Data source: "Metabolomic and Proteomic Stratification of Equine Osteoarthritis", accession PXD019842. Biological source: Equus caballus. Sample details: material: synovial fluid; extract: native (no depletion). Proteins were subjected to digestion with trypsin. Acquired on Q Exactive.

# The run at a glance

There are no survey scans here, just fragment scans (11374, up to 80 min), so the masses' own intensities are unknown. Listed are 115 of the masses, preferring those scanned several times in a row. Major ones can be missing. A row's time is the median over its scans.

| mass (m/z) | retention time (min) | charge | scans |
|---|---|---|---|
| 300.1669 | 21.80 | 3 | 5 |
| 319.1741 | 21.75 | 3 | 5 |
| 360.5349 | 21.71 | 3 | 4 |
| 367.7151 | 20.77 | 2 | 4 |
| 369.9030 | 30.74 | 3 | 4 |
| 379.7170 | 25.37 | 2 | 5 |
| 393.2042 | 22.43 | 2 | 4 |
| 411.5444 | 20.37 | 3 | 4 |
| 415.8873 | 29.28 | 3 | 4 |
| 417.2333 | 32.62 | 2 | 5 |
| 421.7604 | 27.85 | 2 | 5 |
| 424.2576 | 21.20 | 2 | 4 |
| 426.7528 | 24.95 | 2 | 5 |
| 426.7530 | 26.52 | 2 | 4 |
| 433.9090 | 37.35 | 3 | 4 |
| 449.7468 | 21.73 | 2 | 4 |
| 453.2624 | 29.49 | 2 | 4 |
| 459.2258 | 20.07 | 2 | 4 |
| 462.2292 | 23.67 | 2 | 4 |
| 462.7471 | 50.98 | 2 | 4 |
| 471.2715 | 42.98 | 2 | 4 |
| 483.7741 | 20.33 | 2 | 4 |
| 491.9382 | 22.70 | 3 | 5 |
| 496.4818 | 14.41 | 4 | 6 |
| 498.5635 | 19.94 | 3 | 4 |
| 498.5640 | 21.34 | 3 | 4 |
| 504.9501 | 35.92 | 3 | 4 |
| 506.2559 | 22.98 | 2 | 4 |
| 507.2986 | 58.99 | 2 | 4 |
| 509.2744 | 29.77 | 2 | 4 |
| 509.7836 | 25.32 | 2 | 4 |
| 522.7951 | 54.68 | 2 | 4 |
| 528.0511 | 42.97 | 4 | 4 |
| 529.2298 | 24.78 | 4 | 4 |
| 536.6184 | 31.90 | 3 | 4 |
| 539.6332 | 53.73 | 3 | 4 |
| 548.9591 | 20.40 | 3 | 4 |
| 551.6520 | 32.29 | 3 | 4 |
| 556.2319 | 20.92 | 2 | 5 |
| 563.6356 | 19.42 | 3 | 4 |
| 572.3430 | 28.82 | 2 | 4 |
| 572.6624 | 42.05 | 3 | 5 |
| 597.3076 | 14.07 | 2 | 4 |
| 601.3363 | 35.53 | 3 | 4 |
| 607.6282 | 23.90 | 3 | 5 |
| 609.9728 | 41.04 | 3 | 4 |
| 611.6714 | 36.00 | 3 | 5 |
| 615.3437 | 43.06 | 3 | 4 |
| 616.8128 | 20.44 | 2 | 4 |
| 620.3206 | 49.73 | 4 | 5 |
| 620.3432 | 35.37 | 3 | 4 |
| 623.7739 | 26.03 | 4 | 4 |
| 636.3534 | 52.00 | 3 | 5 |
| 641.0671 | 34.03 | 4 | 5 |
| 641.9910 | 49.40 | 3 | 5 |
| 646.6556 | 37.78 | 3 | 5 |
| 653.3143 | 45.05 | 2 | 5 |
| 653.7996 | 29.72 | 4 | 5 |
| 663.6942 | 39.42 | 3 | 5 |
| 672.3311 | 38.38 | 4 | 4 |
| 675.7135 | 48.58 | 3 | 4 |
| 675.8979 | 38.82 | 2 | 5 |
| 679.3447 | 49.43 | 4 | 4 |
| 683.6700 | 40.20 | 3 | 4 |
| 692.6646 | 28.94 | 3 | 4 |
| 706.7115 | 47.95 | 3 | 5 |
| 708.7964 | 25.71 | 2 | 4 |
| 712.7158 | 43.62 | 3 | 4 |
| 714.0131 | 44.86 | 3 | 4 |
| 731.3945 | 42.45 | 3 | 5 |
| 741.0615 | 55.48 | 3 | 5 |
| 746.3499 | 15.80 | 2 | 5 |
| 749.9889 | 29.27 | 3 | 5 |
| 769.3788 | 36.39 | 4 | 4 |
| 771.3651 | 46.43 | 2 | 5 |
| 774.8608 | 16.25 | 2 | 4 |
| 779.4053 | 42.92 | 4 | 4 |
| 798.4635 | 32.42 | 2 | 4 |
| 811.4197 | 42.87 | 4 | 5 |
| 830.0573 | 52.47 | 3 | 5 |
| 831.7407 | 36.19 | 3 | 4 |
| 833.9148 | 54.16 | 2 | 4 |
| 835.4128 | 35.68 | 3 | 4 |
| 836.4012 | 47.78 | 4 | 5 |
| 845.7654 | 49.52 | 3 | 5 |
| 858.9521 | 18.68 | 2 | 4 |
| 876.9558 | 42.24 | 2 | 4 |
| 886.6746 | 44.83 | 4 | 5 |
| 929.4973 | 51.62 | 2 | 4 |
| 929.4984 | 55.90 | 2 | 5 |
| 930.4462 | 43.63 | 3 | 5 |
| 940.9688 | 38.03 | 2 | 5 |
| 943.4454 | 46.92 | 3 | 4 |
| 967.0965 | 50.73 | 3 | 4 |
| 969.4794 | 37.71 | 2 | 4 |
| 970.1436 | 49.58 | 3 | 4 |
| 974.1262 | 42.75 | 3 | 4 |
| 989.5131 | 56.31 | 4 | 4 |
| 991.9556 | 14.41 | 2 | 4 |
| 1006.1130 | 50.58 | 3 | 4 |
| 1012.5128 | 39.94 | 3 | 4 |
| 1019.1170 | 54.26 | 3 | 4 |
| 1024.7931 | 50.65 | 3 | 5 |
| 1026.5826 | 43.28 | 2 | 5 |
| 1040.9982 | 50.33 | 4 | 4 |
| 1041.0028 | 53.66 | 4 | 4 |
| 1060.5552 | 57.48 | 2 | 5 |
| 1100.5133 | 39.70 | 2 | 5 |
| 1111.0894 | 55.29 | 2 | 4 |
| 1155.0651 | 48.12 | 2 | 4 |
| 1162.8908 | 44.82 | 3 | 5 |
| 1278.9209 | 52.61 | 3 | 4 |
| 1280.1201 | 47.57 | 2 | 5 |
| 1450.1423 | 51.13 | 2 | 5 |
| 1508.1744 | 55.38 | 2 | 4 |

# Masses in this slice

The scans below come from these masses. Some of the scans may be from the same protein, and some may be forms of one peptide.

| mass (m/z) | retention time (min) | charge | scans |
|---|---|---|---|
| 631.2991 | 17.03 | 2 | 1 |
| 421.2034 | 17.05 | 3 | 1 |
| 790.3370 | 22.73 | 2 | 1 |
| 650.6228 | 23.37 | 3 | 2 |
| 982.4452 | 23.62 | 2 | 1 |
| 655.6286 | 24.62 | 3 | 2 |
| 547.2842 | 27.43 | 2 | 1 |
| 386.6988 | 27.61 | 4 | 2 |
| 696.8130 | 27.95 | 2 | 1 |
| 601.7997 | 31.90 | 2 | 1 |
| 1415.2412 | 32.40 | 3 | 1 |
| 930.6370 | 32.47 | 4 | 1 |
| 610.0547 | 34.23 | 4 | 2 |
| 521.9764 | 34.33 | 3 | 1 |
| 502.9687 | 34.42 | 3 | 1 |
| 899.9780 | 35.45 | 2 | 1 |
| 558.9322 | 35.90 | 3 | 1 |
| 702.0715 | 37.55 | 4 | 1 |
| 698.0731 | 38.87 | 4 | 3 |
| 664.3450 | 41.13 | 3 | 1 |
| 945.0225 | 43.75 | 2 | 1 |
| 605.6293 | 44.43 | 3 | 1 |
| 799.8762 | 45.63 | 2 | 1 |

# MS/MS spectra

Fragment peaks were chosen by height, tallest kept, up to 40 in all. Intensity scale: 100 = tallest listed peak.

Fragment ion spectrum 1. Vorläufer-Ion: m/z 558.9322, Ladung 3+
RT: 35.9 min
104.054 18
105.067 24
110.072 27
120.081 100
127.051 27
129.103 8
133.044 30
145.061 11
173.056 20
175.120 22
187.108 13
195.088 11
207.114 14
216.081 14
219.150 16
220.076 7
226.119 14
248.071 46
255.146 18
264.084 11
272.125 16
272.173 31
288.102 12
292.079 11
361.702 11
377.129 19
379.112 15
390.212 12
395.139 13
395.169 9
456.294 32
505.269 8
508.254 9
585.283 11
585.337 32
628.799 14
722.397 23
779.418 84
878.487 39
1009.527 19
Proposed peptide: GDVFSC[Carbamidomethyl]MVGHEALPR
ID confidence: firm
Marked peaks: 104.054 immonium M, 110.072 immonium H, 120.081 immonium F, 133.044 immonium C(cam), 145.061 a2, 173.056 b2, 175.120 y1, 195.088 int(GH), 220.076 int(SC[Carbamidomethyl]-CO), 248.071 int(SC[Carbamidomethyl]), 255.146 y2-NH3, 264.084 int(C[Carbamidomethyl]M-CO), 272.125 b3, 272.173 y2, 292.079 int(C[Carbamidomethyl]M), 361.702 y6^2+, 377.129 int(FSC[Carbamidomethyl]-H2O), 379.112 int(SC[Carbamidomethyl]M), 390.212 y7^2+, 395.139 int(FSC[Carbamidomethyl]), 395.169 int(GHEA), 456.294 y4, 505.269 y9^2+, 585.283 y10^2+, 585.337 y5, 628.799 y11^2+, 722.397 y6, 779.418 y7, 878.487 y8, 1009.527 y9

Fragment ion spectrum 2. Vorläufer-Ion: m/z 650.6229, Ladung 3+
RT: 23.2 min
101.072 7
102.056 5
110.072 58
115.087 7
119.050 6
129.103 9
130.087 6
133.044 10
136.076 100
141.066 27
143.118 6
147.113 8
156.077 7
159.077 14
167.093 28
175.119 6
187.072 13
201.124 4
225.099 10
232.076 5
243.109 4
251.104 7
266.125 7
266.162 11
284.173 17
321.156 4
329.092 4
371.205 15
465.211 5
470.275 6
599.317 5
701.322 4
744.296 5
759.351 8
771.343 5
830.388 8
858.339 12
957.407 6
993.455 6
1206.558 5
Proposed peptide: ADYEAH[Carbamidomethyl]NVYAC[Carbamidomethyl]EVSHK
ID confidence: tentative
Alternatives: ADYE[Carbamidomethyl]AHNVYAC[Carbamidomethyl]EVSHK - speculative
Too few site-determining ions to place the modification firmly.
Marked peaks (first sequence): 102.056 immonium E, 110.072 immonium H, 129.103 y1-H2O, 130.087 y1-NH3, 133.044 immonium C(cam), 136.076 immonium Y, 147.113 y1, 159.077 a2, 187.072 b2, 225.099 int(SH), 232.076 int(AC[Carbamidomethyl]), 266.125 int(AH[Carbamidomethyl]), 266.162 y2-H2O, 284.173 y2, 371.205 y3, 470.275 y4, 599.317 y5, 744.296 b6, 759.351 y6, 830.388 y7, 858.339 b7, 957.407 b8, 993.455 y8, 1206.558 y10

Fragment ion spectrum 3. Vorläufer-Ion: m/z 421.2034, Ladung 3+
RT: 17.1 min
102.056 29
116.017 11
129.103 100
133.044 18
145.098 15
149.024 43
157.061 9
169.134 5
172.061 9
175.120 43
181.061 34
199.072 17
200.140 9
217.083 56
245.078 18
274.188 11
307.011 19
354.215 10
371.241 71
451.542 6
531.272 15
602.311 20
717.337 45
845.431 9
Proposed peptide: DETAKDAC[Carbamidomethyl]PVR
ID confidence: firm
Marked peaks: 102.056 immonium E, 133.044 immonium C(cam), 175.120 y1, 200.140 int(AK), 217.083 a2, 245.078 b2, 274.188 y2, 354.215 y3-NH3, 371.241 y3, 531.272 y4, 602.311 y5, 717.337 y6, 845.431 y7

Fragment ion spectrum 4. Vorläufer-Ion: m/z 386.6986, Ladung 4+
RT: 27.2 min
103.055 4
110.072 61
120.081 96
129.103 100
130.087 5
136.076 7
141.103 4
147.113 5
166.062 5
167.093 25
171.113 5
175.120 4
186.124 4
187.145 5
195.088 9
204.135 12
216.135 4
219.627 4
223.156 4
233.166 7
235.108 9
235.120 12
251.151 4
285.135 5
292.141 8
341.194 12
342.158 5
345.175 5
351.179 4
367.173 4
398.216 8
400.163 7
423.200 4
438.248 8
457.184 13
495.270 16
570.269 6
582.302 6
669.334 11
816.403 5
Proposed peptide: SKDFHLFSSPH[Carbamidomethyl]GK
ID confidence: fair
Marked peaks: 110.072 immonium H, 120.081 immonium F, 129.103 y1-H2O, 130.087 y1-NH3, 147.113 y1, 186.124 y2-H2O, 204.135 y2, 216.135 b2, 223.156 int(HL-CO), 235.108 int(FS), 251.151 int(HL), 285.135 int(FH), 292.141 int(PH[Carbamidomethyl]), 398.216 y3, 400.163 int(DFH), 495.270 y4, 582.302 y5, 669.334 y6, 816.403 y7

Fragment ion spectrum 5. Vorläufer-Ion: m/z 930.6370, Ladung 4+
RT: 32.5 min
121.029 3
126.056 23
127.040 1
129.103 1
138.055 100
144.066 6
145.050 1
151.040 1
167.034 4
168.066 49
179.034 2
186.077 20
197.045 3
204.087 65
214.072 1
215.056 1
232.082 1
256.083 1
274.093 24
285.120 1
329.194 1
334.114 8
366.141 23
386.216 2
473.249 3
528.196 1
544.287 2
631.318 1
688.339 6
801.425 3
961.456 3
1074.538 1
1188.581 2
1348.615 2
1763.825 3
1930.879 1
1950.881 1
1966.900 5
Proposed peptide: NSTLC[Carbamidomethyl]NLC[Carbamidomethyl]IGSASGPGR carrying about 1956 Da of N-glycan of unsettled composition
ID confidence: good
Marked peaks: 138.055 oxonium HexNAc fragment, 144.066 oxonium HexNAc fragment, 168.066 oxonium HexNAc-2H2O, 186.077 oxonium HexNAc-H2O, 204.087 oxonium HexNAc, 285.120 b3-H2O, 329.194 y3, 366.141 oxonium HexHexNAc, 386.216 y4, 473.249 y5, 528.196 oxonium Hex2HexNAc, 544.287 y6, 631.318 y7, 688.339 y8, 801.425 y9, 961.456 y10, 1074.538 y11, 1188.581 y12, 1348.615 y13, 1763.825 Y0, 1966.900 Y1

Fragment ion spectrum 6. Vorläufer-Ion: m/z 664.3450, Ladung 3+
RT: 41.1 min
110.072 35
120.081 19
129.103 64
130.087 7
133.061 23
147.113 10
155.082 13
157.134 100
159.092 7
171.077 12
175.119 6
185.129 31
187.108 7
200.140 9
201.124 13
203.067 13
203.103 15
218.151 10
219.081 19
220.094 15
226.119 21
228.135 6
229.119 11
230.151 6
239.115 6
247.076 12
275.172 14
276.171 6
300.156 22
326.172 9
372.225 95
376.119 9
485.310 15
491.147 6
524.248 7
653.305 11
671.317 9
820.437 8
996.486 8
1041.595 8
Proposed peptide: ALDMEDFKTEVNILPGAK
ID confidence: good
Marked peaks: 120.081 immonium F, 129.103 y1-H2O, 130.087 y1-NH3, 147.113 y1, 155.082 int(PG), 157.134 a2, 185.129 b2, 200.140 y2-H2O, 201.124 y2-NH3, 218.151 y2, 219.081 int(DM-CO), 226.119 int(PGA), 228.135 int(NI), 229.119 int(LD), 230.151 int(KT), 247.076 int(DM), 275.172 y3, 276.171 int(FK), 300.156 b3, 372.225 y4, 376.119 int(DME), 485.310 y5, 491.147 int(DMED), 1041.595 y10

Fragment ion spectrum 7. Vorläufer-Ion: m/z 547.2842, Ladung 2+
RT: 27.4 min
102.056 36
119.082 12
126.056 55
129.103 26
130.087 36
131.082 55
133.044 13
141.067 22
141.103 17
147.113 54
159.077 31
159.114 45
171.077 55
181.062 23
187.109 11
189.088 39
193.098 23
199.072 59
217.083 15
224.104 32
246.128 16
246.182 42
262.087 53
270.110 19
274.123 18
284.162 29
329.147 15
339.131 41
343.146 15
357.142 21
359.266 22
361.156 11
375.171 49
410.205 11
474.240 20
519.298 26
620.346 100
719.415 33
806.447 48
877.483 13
Proposed peptide: ESASVTC[Carbamidomethyl]LVK
ID confidence: firm
Marked peaks: 102.056 a1, 129.103 y1-H2O, 130.087 y1-NH3, 131.082 int(SA-CO), 133.044 immonium C(cam), 141.067 int(SA-H2O), 147.113 y1, 159.077 int(SA), 159.114 int(SV-CO), 187.109 int(SV), 189.088 a2, 199.072 b2-H2O, 217.083 b2, 246.128 int(C[Carbamidomethyl]L-CO), 246.182 y2, 262.087 int(TC[Carbamidomethyl]), 270.110 b3-H2O, 274.123 int(C[Carbamidomethyl]L), 343.146 int(VTC[Carbamidomethyl]-H2O), 357.142 b4-H2O, 359.266 y3, 361.156 int(VTC[Carbamidomethyl]), 375.171 int(TC[Carbamidomethyl]L), 474.240 int(VTC[Carbamidomethyl]L), 519.298 y4, 620.346 y5, 719.415 y6, 806.447 y7, 877.483 y8

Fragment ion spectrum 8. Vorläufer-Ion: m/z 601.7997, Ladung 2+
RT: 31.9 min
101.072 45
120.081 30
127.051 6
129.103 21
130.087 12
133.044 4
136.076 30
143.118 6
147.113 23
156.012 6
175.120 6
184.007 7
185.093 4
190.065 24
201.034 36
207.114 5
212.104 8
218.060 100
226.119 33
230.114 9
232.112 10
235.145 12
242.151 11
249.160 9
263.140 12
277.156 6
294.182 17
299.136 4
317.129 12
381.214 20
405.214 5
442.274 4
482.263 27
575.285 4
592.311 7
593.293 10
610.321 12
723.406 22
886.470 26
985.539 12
Proposed peptide: GC[Carbamidomethyl]VYLQTSFK
ID confidence: firm
Marked peaks: 101.072 immonium Q, 120.081 immonium F, 129.103 y1-H2O, 130.087 y1-NH3, 133.044 immonium C(cam), 136.076 immonium Y, 147.113 y1, 190.065 a2, 212.104 int(QT-H2O), 218.060 b2, 230.114 int(QT), 235.145 int(VY-CO), 242.151 int(LQ), 263.140 int(VY), 277.156 y2-NH3, 294.182 y2, 317.129 b3, 381.214 y3, 405.214 int(YLQ), 482.263 y4, 592.311 y5-H2O, 610.321 y5, 723.406 y6, 886.470 y7, 985.539 y8

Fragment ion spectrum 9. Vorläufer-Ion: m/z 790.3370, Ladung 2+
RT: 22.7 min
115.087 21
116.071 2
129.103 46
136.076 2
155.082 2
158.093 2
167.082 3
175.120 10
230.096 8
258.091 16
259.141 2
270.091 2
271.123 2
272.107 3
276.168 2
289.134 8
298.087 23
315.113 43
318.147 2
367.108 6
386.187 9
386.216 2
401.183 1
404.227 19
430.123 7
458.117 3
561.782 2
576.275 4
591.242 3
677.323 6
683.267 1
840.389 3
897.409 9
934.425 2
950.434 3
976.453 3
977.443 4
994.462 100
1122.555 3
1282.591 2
Proposed peptide: C[Pyro-carbamidomethyl]GPC[Carbamidomethyl]KPGYTGDQTR
ID confidence: fair
Marked peaks: 136.076 immonium Y, 155.082 int(GP), 158.093 y1-NH3, 175.120 y1, 230.096 int(PC[Carbamidomethyl]-CO), 258.091 int(PC[Carbamidomethyl]), 259.141 y2-NH3, 270.091 a3, 276.168 y2, 289.134 int(C[Carbamidomethyl]K), 298.087 b3, 315.113 int(GPC[Carbamidomethyl]), 318.147 int(PGY), 386.187 int(PC[Carbamidomethyl]K), 386.216 y3-H2O, 404.227 y3, 430.123 a4, 458.117 b4, 561.782 y10^2+, 576.275 y5, 591.242 int(PGYTGD), 677.323 y6, 683.267 b6, 840.389 y7, 897.409 y8, 976.453 y9-H2O, 977.443 y9-NH3, 994.462 y9, 1122.555 y10, 1282.591 y11

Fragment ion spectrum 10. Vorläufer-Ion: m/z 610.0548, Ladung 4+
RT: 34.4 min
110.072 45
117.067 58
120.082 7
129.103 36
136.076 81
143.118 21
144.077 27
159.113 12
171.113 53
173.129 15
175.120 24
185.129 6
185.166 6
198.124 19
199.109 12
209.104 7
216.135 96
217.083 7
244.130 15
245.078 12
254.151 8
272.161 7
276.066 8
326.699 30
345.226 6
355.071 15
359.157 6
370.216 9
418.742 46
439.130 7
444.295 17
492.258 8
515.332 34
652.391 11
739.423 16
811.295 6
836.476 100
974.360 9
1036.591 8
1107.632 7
Proposed peptide: [Carbamidomethyl]-SVDEYKDC[Carbamidomethyl]YLASIPSHAVVAR
ID confidence: fair
Marked peaks: 110.072 immonium H, 117.067 a1, 136.076 immonium Y, 143.118 int(AV-CO), 171.113 int(AV), 175.120 y1, 185.129 int(LA), 209.104 int(HA), 216.135 a2, 217.083 int(DE-CO), 244.130 b2, 245.078 int(DE), 254.151 int(LAS-H2O), 272.161 int(LAS), 276.066 int(DC[Carbamidomethyl]), 326.699 y6^2+, 345.226 y3, 359.157 b3, 370.216 y7^2+, 418.742 y8^2+, 439.130 int(DC[Carbamidomethyl]Y), 444.295 y4, 492.258 int(PSHAV), 515.332 y5, 652.391 y6, 739.423 y7, 836.476 y8, 1036.591 y10, 1107.632 y11

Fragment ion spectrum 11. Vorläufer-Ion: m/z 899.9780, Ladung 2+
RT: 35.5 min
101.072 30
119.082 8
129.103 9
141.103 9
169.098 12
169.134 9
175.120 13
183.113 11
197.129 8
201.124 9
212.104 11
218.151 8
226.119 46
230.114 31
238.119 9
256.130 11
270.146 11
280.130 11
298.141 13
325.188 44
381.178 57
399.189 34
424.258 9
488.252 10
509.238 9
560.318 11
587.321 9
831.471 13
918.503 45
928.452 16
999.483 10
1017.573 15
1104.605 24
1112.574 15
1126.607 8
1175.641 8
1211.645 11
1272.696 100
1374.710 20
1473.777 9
Proposed peptide: VGAPVSSQPC[Carbamidomethyl]QEKVLAK selected as M+1
ID confidence: tentative
Marked peaks: 101.072 immonium Q, 129.103 a2, 201.124 y2-NH3, 218.151 y2, 325.188 b4, 424.258 b5, 1374.710 y12, 1473.777 y13

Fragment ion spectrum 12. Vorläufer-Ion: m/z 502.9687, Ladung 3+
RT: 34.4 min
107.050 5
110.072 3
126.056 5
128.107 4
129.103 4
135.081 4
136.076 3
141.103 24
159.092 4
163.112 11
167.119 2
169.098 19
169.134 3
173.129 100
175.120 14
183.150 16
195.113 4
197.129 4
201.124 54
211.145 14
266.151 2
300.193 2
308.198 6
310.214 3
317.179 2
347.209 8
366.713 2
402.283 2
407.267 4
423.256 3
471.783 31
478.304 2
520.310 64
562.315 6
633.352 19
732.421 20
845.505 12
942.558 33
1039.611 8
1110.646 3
Proposed peptide: SIVPAPPLVAC[Carbamidomethyl]VKR
ID confidence: firm
Marked peaks: 141.103 int(PA-CO), 167.119 int(PP-CO), 169.098 int(PA), 169.134 int(VP-CO), 173.129 a2, 175.120 y1, 183.150 int(PL-CO), 195.113 int(PP), 197.129 int(VP), 201.124 b2, 211.145 int(PL), 266.151 int(PAP), 300.193 b3, 308.198 int(PPL), 310.214 int(IVP), 317.179 y5^2+, 366.713 y6^2+, 402.283 y3, 407.267 int(PPLV), 423.256 y7^2+, 471.783 y8^2+, 478.304 int(PPLVA), 520.310 y9^2+, 562.315 y4, 633.352 y5, 732.421 y6, 845.505 y7, 942.558 y8, 1039.611 y9, 1110.646 y10

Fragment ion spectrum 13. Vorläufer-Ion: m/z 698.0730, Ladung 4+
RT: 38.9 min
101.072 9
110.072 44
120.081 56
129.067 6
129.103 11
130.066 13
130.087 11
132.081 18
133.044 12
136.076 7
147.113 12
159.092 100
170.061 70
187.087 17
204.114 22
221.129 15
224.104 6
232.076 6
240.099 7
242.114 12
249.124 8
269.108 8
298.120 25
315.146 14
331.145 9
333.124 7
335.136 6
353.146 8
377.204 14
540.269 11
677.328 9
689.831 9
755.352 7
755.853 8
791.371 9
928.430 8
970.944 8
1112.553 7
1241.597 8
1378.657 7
Proposed peptide: WQQGTTFTC[Carbamidomethyl]AVMHEALHNHYTEK
ID confidence: firm
Marked peaks: 101.072 immonium Q, 110.072 immonium H, 120.081 immonium F, 129.103 y1-H2O, 130.087 y1-NH3, 133.044 immonium C(cam), 136.076 immonium Y, 147.113 y1, 159.092 immonium W, 221.129 int(TF-CO), 232.076 int(C[Carbamidomethyl]A), 249.124 int(TF), 269.108 int(MH), 298.120 b2-NH3, 315.146 b2, 331.145 int(C[Carbamidomethyl]AV), 333.124 int(TC[Carbamidomethyl]A), 377.204 y3, 540.269 y4, 677.328 y5, 689.831 y11^2+, 755.352 y12^2+, 755.853 y12^2+ isotope, 791.371 y6, 928.430 y7, 970.944 y16^2+, 1112.553 y9, 1241.597 y10, 1378.657 y11

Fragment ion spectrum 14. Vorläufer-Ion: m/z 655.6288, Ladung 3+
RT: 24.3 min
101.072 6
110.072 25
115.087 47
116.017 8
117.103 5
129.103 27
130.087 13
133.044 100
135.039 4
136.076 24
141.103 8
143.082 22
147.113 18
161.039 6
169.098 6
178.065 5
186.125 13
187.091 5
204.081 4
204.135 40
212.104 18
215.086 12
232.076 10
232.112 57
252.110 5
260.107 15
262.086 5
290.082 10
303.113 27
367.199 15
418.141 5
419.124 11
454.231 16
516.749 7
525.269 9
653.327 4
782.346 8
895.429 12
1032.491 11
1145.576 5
Proposed peptide: AAC[Carbamidomethyl]VC[Carbamidomethyl]Q[Deamidated]ELHNQQASYGK
ID confidence: good
Marked peaks: 101.072 immonium Q, 110.072 immonium H, 115.087 a2, 129.103 y1-H2O, 130.087 y1-NH3, 133.044 immonium C(cam), 136.076 immonium Y, 143.082 b2, 147.113 y1, 186.125 y2-H2O, 204.081 int(AC[Carbamidomethyl]-CO), 204.135 y2, 232.076 int(AC[Carbamidomethyl]), 232.112 int(C[Carbamidomethyl]V-CO), 252.110 int(HN), 260.107 int(C[Carbamidomethyl]V), 262.086 int(C[Carbamidomethyl]Q[Deamidated]-CO), 290.082 int(C[Carbamidomethyl]Q[Deamidated]), 303.113 b3, 367.199 y3, 419.124 int(C[Carbamidomethyl]Q[Deamidated]E), 454.231 y4, 516.749 y9^2+, 525.269 y5, 653.327 y6, 782.346 y13^2+, 895.429 y8, 1032.491 y9, 1145.576 y10

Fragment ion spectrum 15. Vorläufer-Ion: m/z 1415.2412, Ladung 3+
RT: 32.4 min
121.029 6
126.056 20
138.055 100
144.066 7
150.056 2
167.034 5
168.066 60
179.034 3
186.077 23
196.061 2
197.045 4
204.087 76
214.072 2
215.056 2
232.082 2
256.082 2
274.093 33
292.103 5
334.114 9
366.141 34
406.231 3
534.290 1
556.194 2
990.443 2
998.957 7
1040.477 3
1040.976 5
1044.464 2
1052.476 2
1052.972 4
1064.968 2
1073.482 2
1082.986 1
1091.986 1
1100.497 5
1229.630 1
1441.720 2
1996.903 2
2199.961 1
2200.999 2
Proposed peptide: N[Glycan:HexNAc5Hex4NeuAc2]GSHC[Carbamidomethyl]PDKFC[Carbamidomethyl]LFQSATK selected as M+1
ID confidence: good
Marked peaks: 138.055 oxonium HexNAc fragment, 144.066 oxonium HexNAc fragment, 168.066 oxonium HexNAc-2H2O, 186.077 oxonium HexNAc-H2O, 204.087 oxonium HexNAc, 274.093 oxonium NeuAc-H2O, 292.103 oxonium NeuAc, 366.141 oxonium HexHexNAc, 406.231 y4, 534.290 y5, 556.194 b5, 998.957 Y0^2+, 1100.497 Y1^2+, 1229.630 y10, 1441.720 y12, 1996.903 Y0

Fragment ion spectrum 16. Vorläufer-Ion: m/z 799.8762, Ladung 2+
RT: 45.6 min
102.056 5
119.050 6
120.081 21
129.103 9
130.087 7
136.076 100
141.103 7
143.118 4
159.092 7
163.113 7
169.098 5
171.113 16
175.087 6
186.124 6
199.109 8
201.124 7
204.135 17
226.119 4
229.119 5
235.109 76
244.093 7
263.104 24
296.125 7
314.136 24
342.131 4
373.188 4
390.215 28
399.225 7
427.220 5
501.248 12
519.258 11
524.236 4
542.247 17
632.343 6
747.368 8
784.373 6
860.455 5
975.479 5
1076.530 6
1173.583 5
Proposed peptide: no peptide assigned

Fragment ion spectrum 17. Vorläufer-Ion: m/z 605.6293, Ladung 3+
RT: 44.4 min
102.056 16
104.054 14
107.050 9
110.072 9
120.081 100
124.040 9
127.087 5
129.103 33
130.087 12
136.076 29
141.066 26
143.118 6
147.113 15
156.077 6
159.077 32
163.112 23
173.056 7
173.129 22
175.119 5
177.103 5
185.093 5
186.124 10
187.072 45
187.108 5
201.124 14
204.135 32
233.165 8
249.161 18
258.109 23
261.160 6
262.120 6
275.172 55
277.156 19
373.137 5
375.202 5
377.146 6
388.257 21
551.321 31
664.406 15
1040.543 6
Proposed peptide: GEADAMSLDGGFIYIAGK
ID confidence: firm
Marked peaks: 102.056 immonium E, 104.054 immonium M, 120.081 immonium F, 129.103 y1-H2O, 130.087 y1-NH3, 136.076 immonium Y, 147.113 y1, 159.077 a2, 173.056 int(DG), 173.129 int(SL-CO), 186.124 y2-H2O, 187.072 b2, 187.108 y2-NH3, 201.124 int(SL), 204.135 y2, 233.165 int(FI-CO), 249.161 int(IY-CO), 258.109 b3, 261.160 int(FI), 262.120 int(GGF), 275.172 y3, 277.156 int(IY), 373.137 b4, 375.202 int(GGFI), 377.146 int(DGGF), 388.257 y4, 551.321 y5, 664.406 y6, 1040.543 y10

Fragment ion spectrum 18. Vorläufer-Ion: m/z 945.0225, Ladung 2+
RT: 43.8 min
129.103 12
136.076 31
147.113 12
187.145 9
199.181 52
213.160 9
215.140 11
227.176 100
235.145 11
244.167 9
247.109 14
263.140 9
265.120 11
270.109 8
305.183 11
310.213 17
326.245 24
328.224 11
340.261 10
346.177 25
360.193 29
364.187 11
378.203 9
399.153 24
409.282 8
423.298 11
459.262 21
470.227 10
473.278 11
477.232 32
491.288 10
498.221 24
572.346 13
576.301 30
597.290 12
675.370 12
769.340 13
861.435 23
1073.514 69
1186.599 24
Proposed peptide: LLVYTILPDGEVVGDSAK
ID confidence: firm
Marked peaks: 129.103 y1-H2O, 136.076 immonium Y, 147.113 y1, 187.145 int(TI-CO), 199.181 a2, 213.160 int(LV), 215.140 int(TI), 227.176 b2, 235.145 int(VY-CO), 247.109 int(YT-H2O), 263.140 int(VY), 265.120 int(YT), 270.109 int(PDG), 305.183 y3, 310.213 int(TIL-H2O), 326.245 b3, 328.224 int(TIL), 346.177 int(VYT-H2O), 360.193 int(YTI-H2O), 364.187 int(VYT), 378.203 int(YTI), 399.153 int(PDGE), 477.232 y5, 491.288 int(YTIL), 498.221 int(PDGEV), 572.346 b5-H2O, 576.301 y6, 597.290 int(PDGEVV), 675.370 y7, 861.435 y9, 1073.514 y11, 1186.599 y12

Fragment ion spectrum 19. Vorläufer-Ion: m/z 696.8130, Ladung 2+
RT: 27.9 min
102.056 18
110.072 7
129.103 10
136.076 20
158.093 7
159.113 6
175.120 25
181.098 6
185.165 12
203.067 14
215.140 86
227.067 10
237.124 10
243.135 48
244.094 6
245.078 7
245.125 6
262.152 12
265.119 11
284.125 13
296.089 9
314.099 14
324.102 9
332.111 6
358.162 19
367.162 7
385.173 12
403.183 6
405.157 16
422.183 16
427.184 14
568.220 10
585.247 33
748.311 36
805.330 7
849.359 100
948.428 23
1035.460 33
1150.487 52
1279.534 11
Proposed peptide: LEDSVTYYC[Carbamidomethyl]SR
ID confidence: firm
Marked peaks: 102.056 immonium E, 136.076 immonium Y, 158.093 y1-NH3, 175.120 y1, 203.067 int(DS), 215.140 a2, 227.067 int(ED-H2O), 237.124 int(TY-CO), 243.135 b2, 245.078 int(ED), 245.125 y2-NH3, 262.152 y2, 265.119 int(TY), 314.099 int(EDS-H2O), 324.102 int(YC[Carbamidomethyl]), 332.111 int(EDS), 358.162 b3, 403.183 int(DSVT), 405.157 y3-NH3, 422.183 y3, 427.184 b4-H2O, 568.220 y4-NH3, 585.247 y4, 748.311 y5, 849.359 y6, 948.428 y7, 1035.460 y8, 1150.487 y9, 1279.534 y10

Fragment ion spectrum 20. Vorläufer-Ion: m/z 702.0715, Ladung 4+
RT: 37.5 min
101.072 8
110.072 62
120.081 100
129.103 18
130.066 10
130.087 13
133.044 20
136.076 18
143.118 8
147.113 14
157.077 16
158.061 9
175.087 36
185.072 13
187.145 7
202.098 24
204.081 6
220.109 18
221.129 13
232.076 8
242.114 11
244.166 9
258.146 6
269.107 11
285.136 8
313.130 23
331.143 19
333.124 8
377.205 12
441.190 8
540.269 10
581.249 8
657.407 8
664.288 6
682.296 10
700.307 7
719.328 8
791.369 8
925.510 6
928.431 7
Relative to scan 13, this peptide measures about 15.99 Da heavier. The peaks in common include scan 13's y1, y3, y4, y6 and y7. Shifted by that mass: scan 13's b2 to 331.143.
Proposed peptide: W[Oxidation]QQGTTFTC[Carbamidomethyl]AVMHEALHNHYTEK
ID confidence: fair
Alternatives: WQQGTTFTC[Carbamidomethyl]AVM[Oxidation]HEALHNHYTEK - speculative
Too few site-determining ions to place the modification firmly.
Marked peaks (first sequence): 101.072 immonium Q, 110.072 immonium H, 120.081 immonium F, 129.103 y1-H2O, 130.087 y1-NH3, 133.044 immonium C(cam), 136.076 immonium Y, 147.113 y1, 175.087 a1, 204.081 int(C[Carbamidomethyl]A-CO), 232.076 int(C[Carbamidomethyl]A), 258.146 y2-H2O, 269.107 int(MH), 313.130 b2-H2O, 331.143 b2, 333.124 int(TC[Carbamidomethyl]A), 377.205 y3, 441.190 b3-H2O, 540.269 y4, 700.307 b6-H2O, 791.369 y6, 928.431 y7

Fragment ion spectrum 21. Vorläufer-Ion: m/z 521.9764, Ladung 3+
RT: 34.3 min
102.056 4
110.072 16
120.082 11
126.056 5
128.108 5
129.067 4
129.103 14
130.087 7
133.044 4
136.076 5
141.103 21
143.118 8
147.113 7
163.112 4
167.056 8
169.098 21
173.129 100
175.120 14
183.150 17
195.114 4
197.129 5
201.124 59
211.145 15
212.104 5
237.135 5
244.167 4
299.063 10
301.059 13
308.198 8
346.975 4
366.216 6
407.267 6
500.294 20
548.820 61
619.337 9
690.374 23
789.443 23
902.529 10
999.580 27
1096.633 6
Relative to scan 12, this peptide measures about 57.02 Da heavier. The peaks in common include scan 12's b2 and y1. Moved by the same mass: scan 12's y4 to 619.337, y5 to 690.374, y6 to 789.443, y7 to 902.529, y8 to 999.580.
Proposed peptide: SIVPAPPLVAC[Carbamidomethyl]VK[Carbamidomethyl]R
ID confidence: fair
Marked peaks: 133.044 immonium C(cam), 141.103 int(PA-CO), 169.098 int(PA), 173.129 a2, 175.120 y1, 183.150 int(PL-CO), 195.114 int(PP), 197.129 int(VP), 201.124 b2, 211.145 int(PL), 308.198 int(PPL), 407.267 int(PPLV), 500.294 y8^2+, 548.820 y9^2+, 619.337 y4, 690.374 y5, 789.443 y6, 902.529 y7, 999.580 y8, 1096.633 y9

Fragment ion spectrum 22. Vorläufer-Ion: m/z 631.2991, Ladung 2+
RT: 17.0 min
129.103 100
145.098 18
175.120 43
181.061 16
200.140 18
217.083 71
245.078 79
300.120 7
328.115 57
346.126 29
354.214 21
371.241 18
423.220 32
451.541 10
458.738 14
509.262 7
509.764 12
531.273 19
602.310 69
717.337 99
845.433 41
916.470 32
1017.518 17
The same neutral mass as scan 3, in a different charge state and at about the same time. The peaks in common include scan 3's b2, y1, y3, y4, y5, y6 and y7.
Proposed peptide: DETAKDAC[Carbamidomethyl]PVR
ID confidence: firm
Marked peaks: 175.120 y1, 200.140 int(AK), 217.083 a2, 245.078 b2, 328.115 b3-H2O, 346.126 b3, 354.214 y3-NH3, 371.241 y3, 423.220 y7^2+, 458.738 y8^2+, 509.262 y9^2+, 531.273 y4, 602.310 y5, 717.337 y6, 845.433 y7, 916.470 y8, 1017.518 y9

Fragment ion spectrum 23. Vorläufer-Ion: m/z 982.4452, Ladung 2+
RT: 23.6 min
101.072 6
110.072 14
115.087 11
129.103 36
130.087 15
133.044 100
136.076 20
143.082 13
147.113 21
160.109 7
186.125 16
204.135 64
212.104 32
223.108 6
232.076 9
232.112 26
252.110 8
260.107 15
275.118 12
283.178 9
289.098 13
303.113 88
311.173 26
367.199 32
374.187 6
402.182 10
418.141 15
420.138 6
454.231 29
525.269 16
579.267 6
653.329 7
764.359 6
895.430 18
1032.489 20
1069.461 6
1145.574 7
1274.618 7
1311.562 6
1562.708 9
Compared with scan 14, the neutral mass is about 0.99 Da lighter. Recurring here: that scan's y2, y3, y4, y5, y6, y8, y9 and y10.
Proposed peptide: AAC[Carbamidomethyl]VC[Carbamidomethyl]QELHNQQASYGK
ID confidence: firm
Marked peaks: 101.072 immonium Q, 110.072 immonium H, 115.087 a2, 129.103 y1-H2O, 130.087 y1-NH3, 133.044 immonium C(cam), 136.076 immonium Y, 143.082 b2, 147.113 y1, 186.125 y2-H2O, 204.135 y2, 232.076 int(AC[Carbamidomethyl]), 232.112 int(C[Carbamidomethyl]V-CO), 252.110 int(HN), 260.107 int(C[Carbamidomethyl]V), 275.118 a3, 289.098 int(C[Carbamidomethyl]Q), 303.113 b3, 367.199 y3, 374.187 a4, 402.182 b4, 418.141 int(C[Carbamidomethyl]QE), 420.138 int(C[Carbamidomethyl]VC[Carbamidomethyl]), 454.231 y4, 525.269 y5, 653.329 y6, 764.359 y7-NH3, 895.430 y8, 1032.489 y9, 1069.461 b9, 1145.574 y10, 1274.618 y11, 1311.562 b11, 1562.708 y13

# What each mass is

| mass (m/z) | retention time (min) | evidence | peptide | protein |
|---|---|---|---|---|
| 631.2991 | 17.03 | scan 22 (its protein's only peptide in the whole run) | DETAKDAC[Carbamidomethyl]PVR | FAM185A (rests on one peptide) |
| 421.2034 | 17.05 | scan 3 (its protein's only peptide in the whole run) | DETAKDAC[Carbamidomethyl]PVR | FAM185A (rests on one peptide) |
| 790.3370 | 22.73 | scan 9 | C[Pyro-carbamidomethyl]GPC[Carbamidomethyl]KPGYTGDQTR (uncertain) | THBS4, if the peptide is right |
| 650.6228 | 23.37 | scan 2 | ADYEAH[Carbamidomethyl]NVYAC[Carbamidomethyl]EVSHK (uncertain) | Ig-like domain-containing protein (A0A3Q2LJM7), if the peptide is right |
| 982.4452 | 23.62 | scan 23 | AAC[Carbamidomethyl]VC[Carbamidomethyl]QELHNQQASYGK | TF |
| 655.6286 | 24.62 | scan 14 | AAC[Carbamidomethyl]VC[Carbamidomethyl]Q[Deamidated]ELHNQQASYGK | TF |
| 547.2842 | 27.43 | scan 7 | ESASVTC[Carbamidomethyl]LVK | IGHM |
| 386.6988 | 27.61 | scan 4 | SKDFHLFSSPH[Carbamidomethyl]GK (uncertain) | TF, if the peptide is right |
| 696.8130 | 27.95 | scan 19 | LEDSVTYYC[Carbamidomethyl]SR | CFB |
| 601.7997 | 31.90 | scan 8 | GC[Carbamidomethyl]VYLQTSFK | A2M |
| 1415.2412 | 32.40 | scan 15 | N[Glycan:HexNAc5Hex4NeuAc2]GSHC[Carbamidomethyl]PDKFC[Carbamidomethyl]LFQSATK selected as M+1 | TF |
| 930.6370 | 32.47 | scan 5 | NSTLC[Carbamidomethyl]NLC[Carbamidomethyl]IGSASGPGR with an N-glycan of about 1956 Da, composition not settled | TF |
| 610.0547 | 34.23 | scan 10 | [Carbamidomethyl]-SVDEYKDC[Carbamidomethyl]YLASIPSHAVVAR (uncertain) | TF, if the peptide is right |
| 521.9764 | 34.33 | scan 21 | SIVPAPPLVAC[Carbamidomethyl]VK[Carbamidomethyl]R (uncertain) | TF, if the peptide is right |
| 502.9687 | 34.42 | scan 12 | SIVPAPPLVAC[Carbamidomethyl]VKR | TF |
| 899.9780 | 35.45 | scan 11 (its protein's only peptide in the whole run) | VGAPVSSQPC[Carbamidomethyl]QEKVLAK selected as M+1 (only a guess) | A4GALT, if the peptide is right (rests on one peptide) |
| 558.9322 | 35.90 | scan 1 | GDVFSC[Carbamidomethyl]MVGHEALPR | Ig-like domain-containing protein (H9GZV1) |
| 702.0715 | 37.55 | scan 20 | W[Oxidation]QQGTTFTC[Carbamidomethyl]AVMHEALHNHYTEK (site uncertain) | IGHM |
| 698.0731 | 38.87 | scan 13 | WQQGTTFTC[Carbamidomethyl]AVMHEALHNHYTEK | IGHM |
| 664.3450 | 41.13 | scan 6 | ALDMEDFKTEVNILPGAK | ITIH2 |
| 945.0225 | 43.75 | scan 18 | LLVYTILPDGEVVGDSAK | A2M |
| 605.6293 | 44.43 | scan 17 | GEADAMSLDGGFIYIAGK | TF |
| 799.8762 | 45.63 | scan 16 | no label | - |

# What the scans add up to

- Scans 5, 12, 14, 15, 17 and 23: 5 peptides of Serotransferrin (TF, P27425). These scans cover residues 45-58, 405-422, 515-531 and 621-654 of its 706 residues. Scans 4, 10 and 21 may belong here too.
- Scans 8 and 18: 2 peptides of Alpha-2-macroglobulin (A2M, F6RI47). These scans cover residues 540-557 and 1322-1331 of its 1476 residues.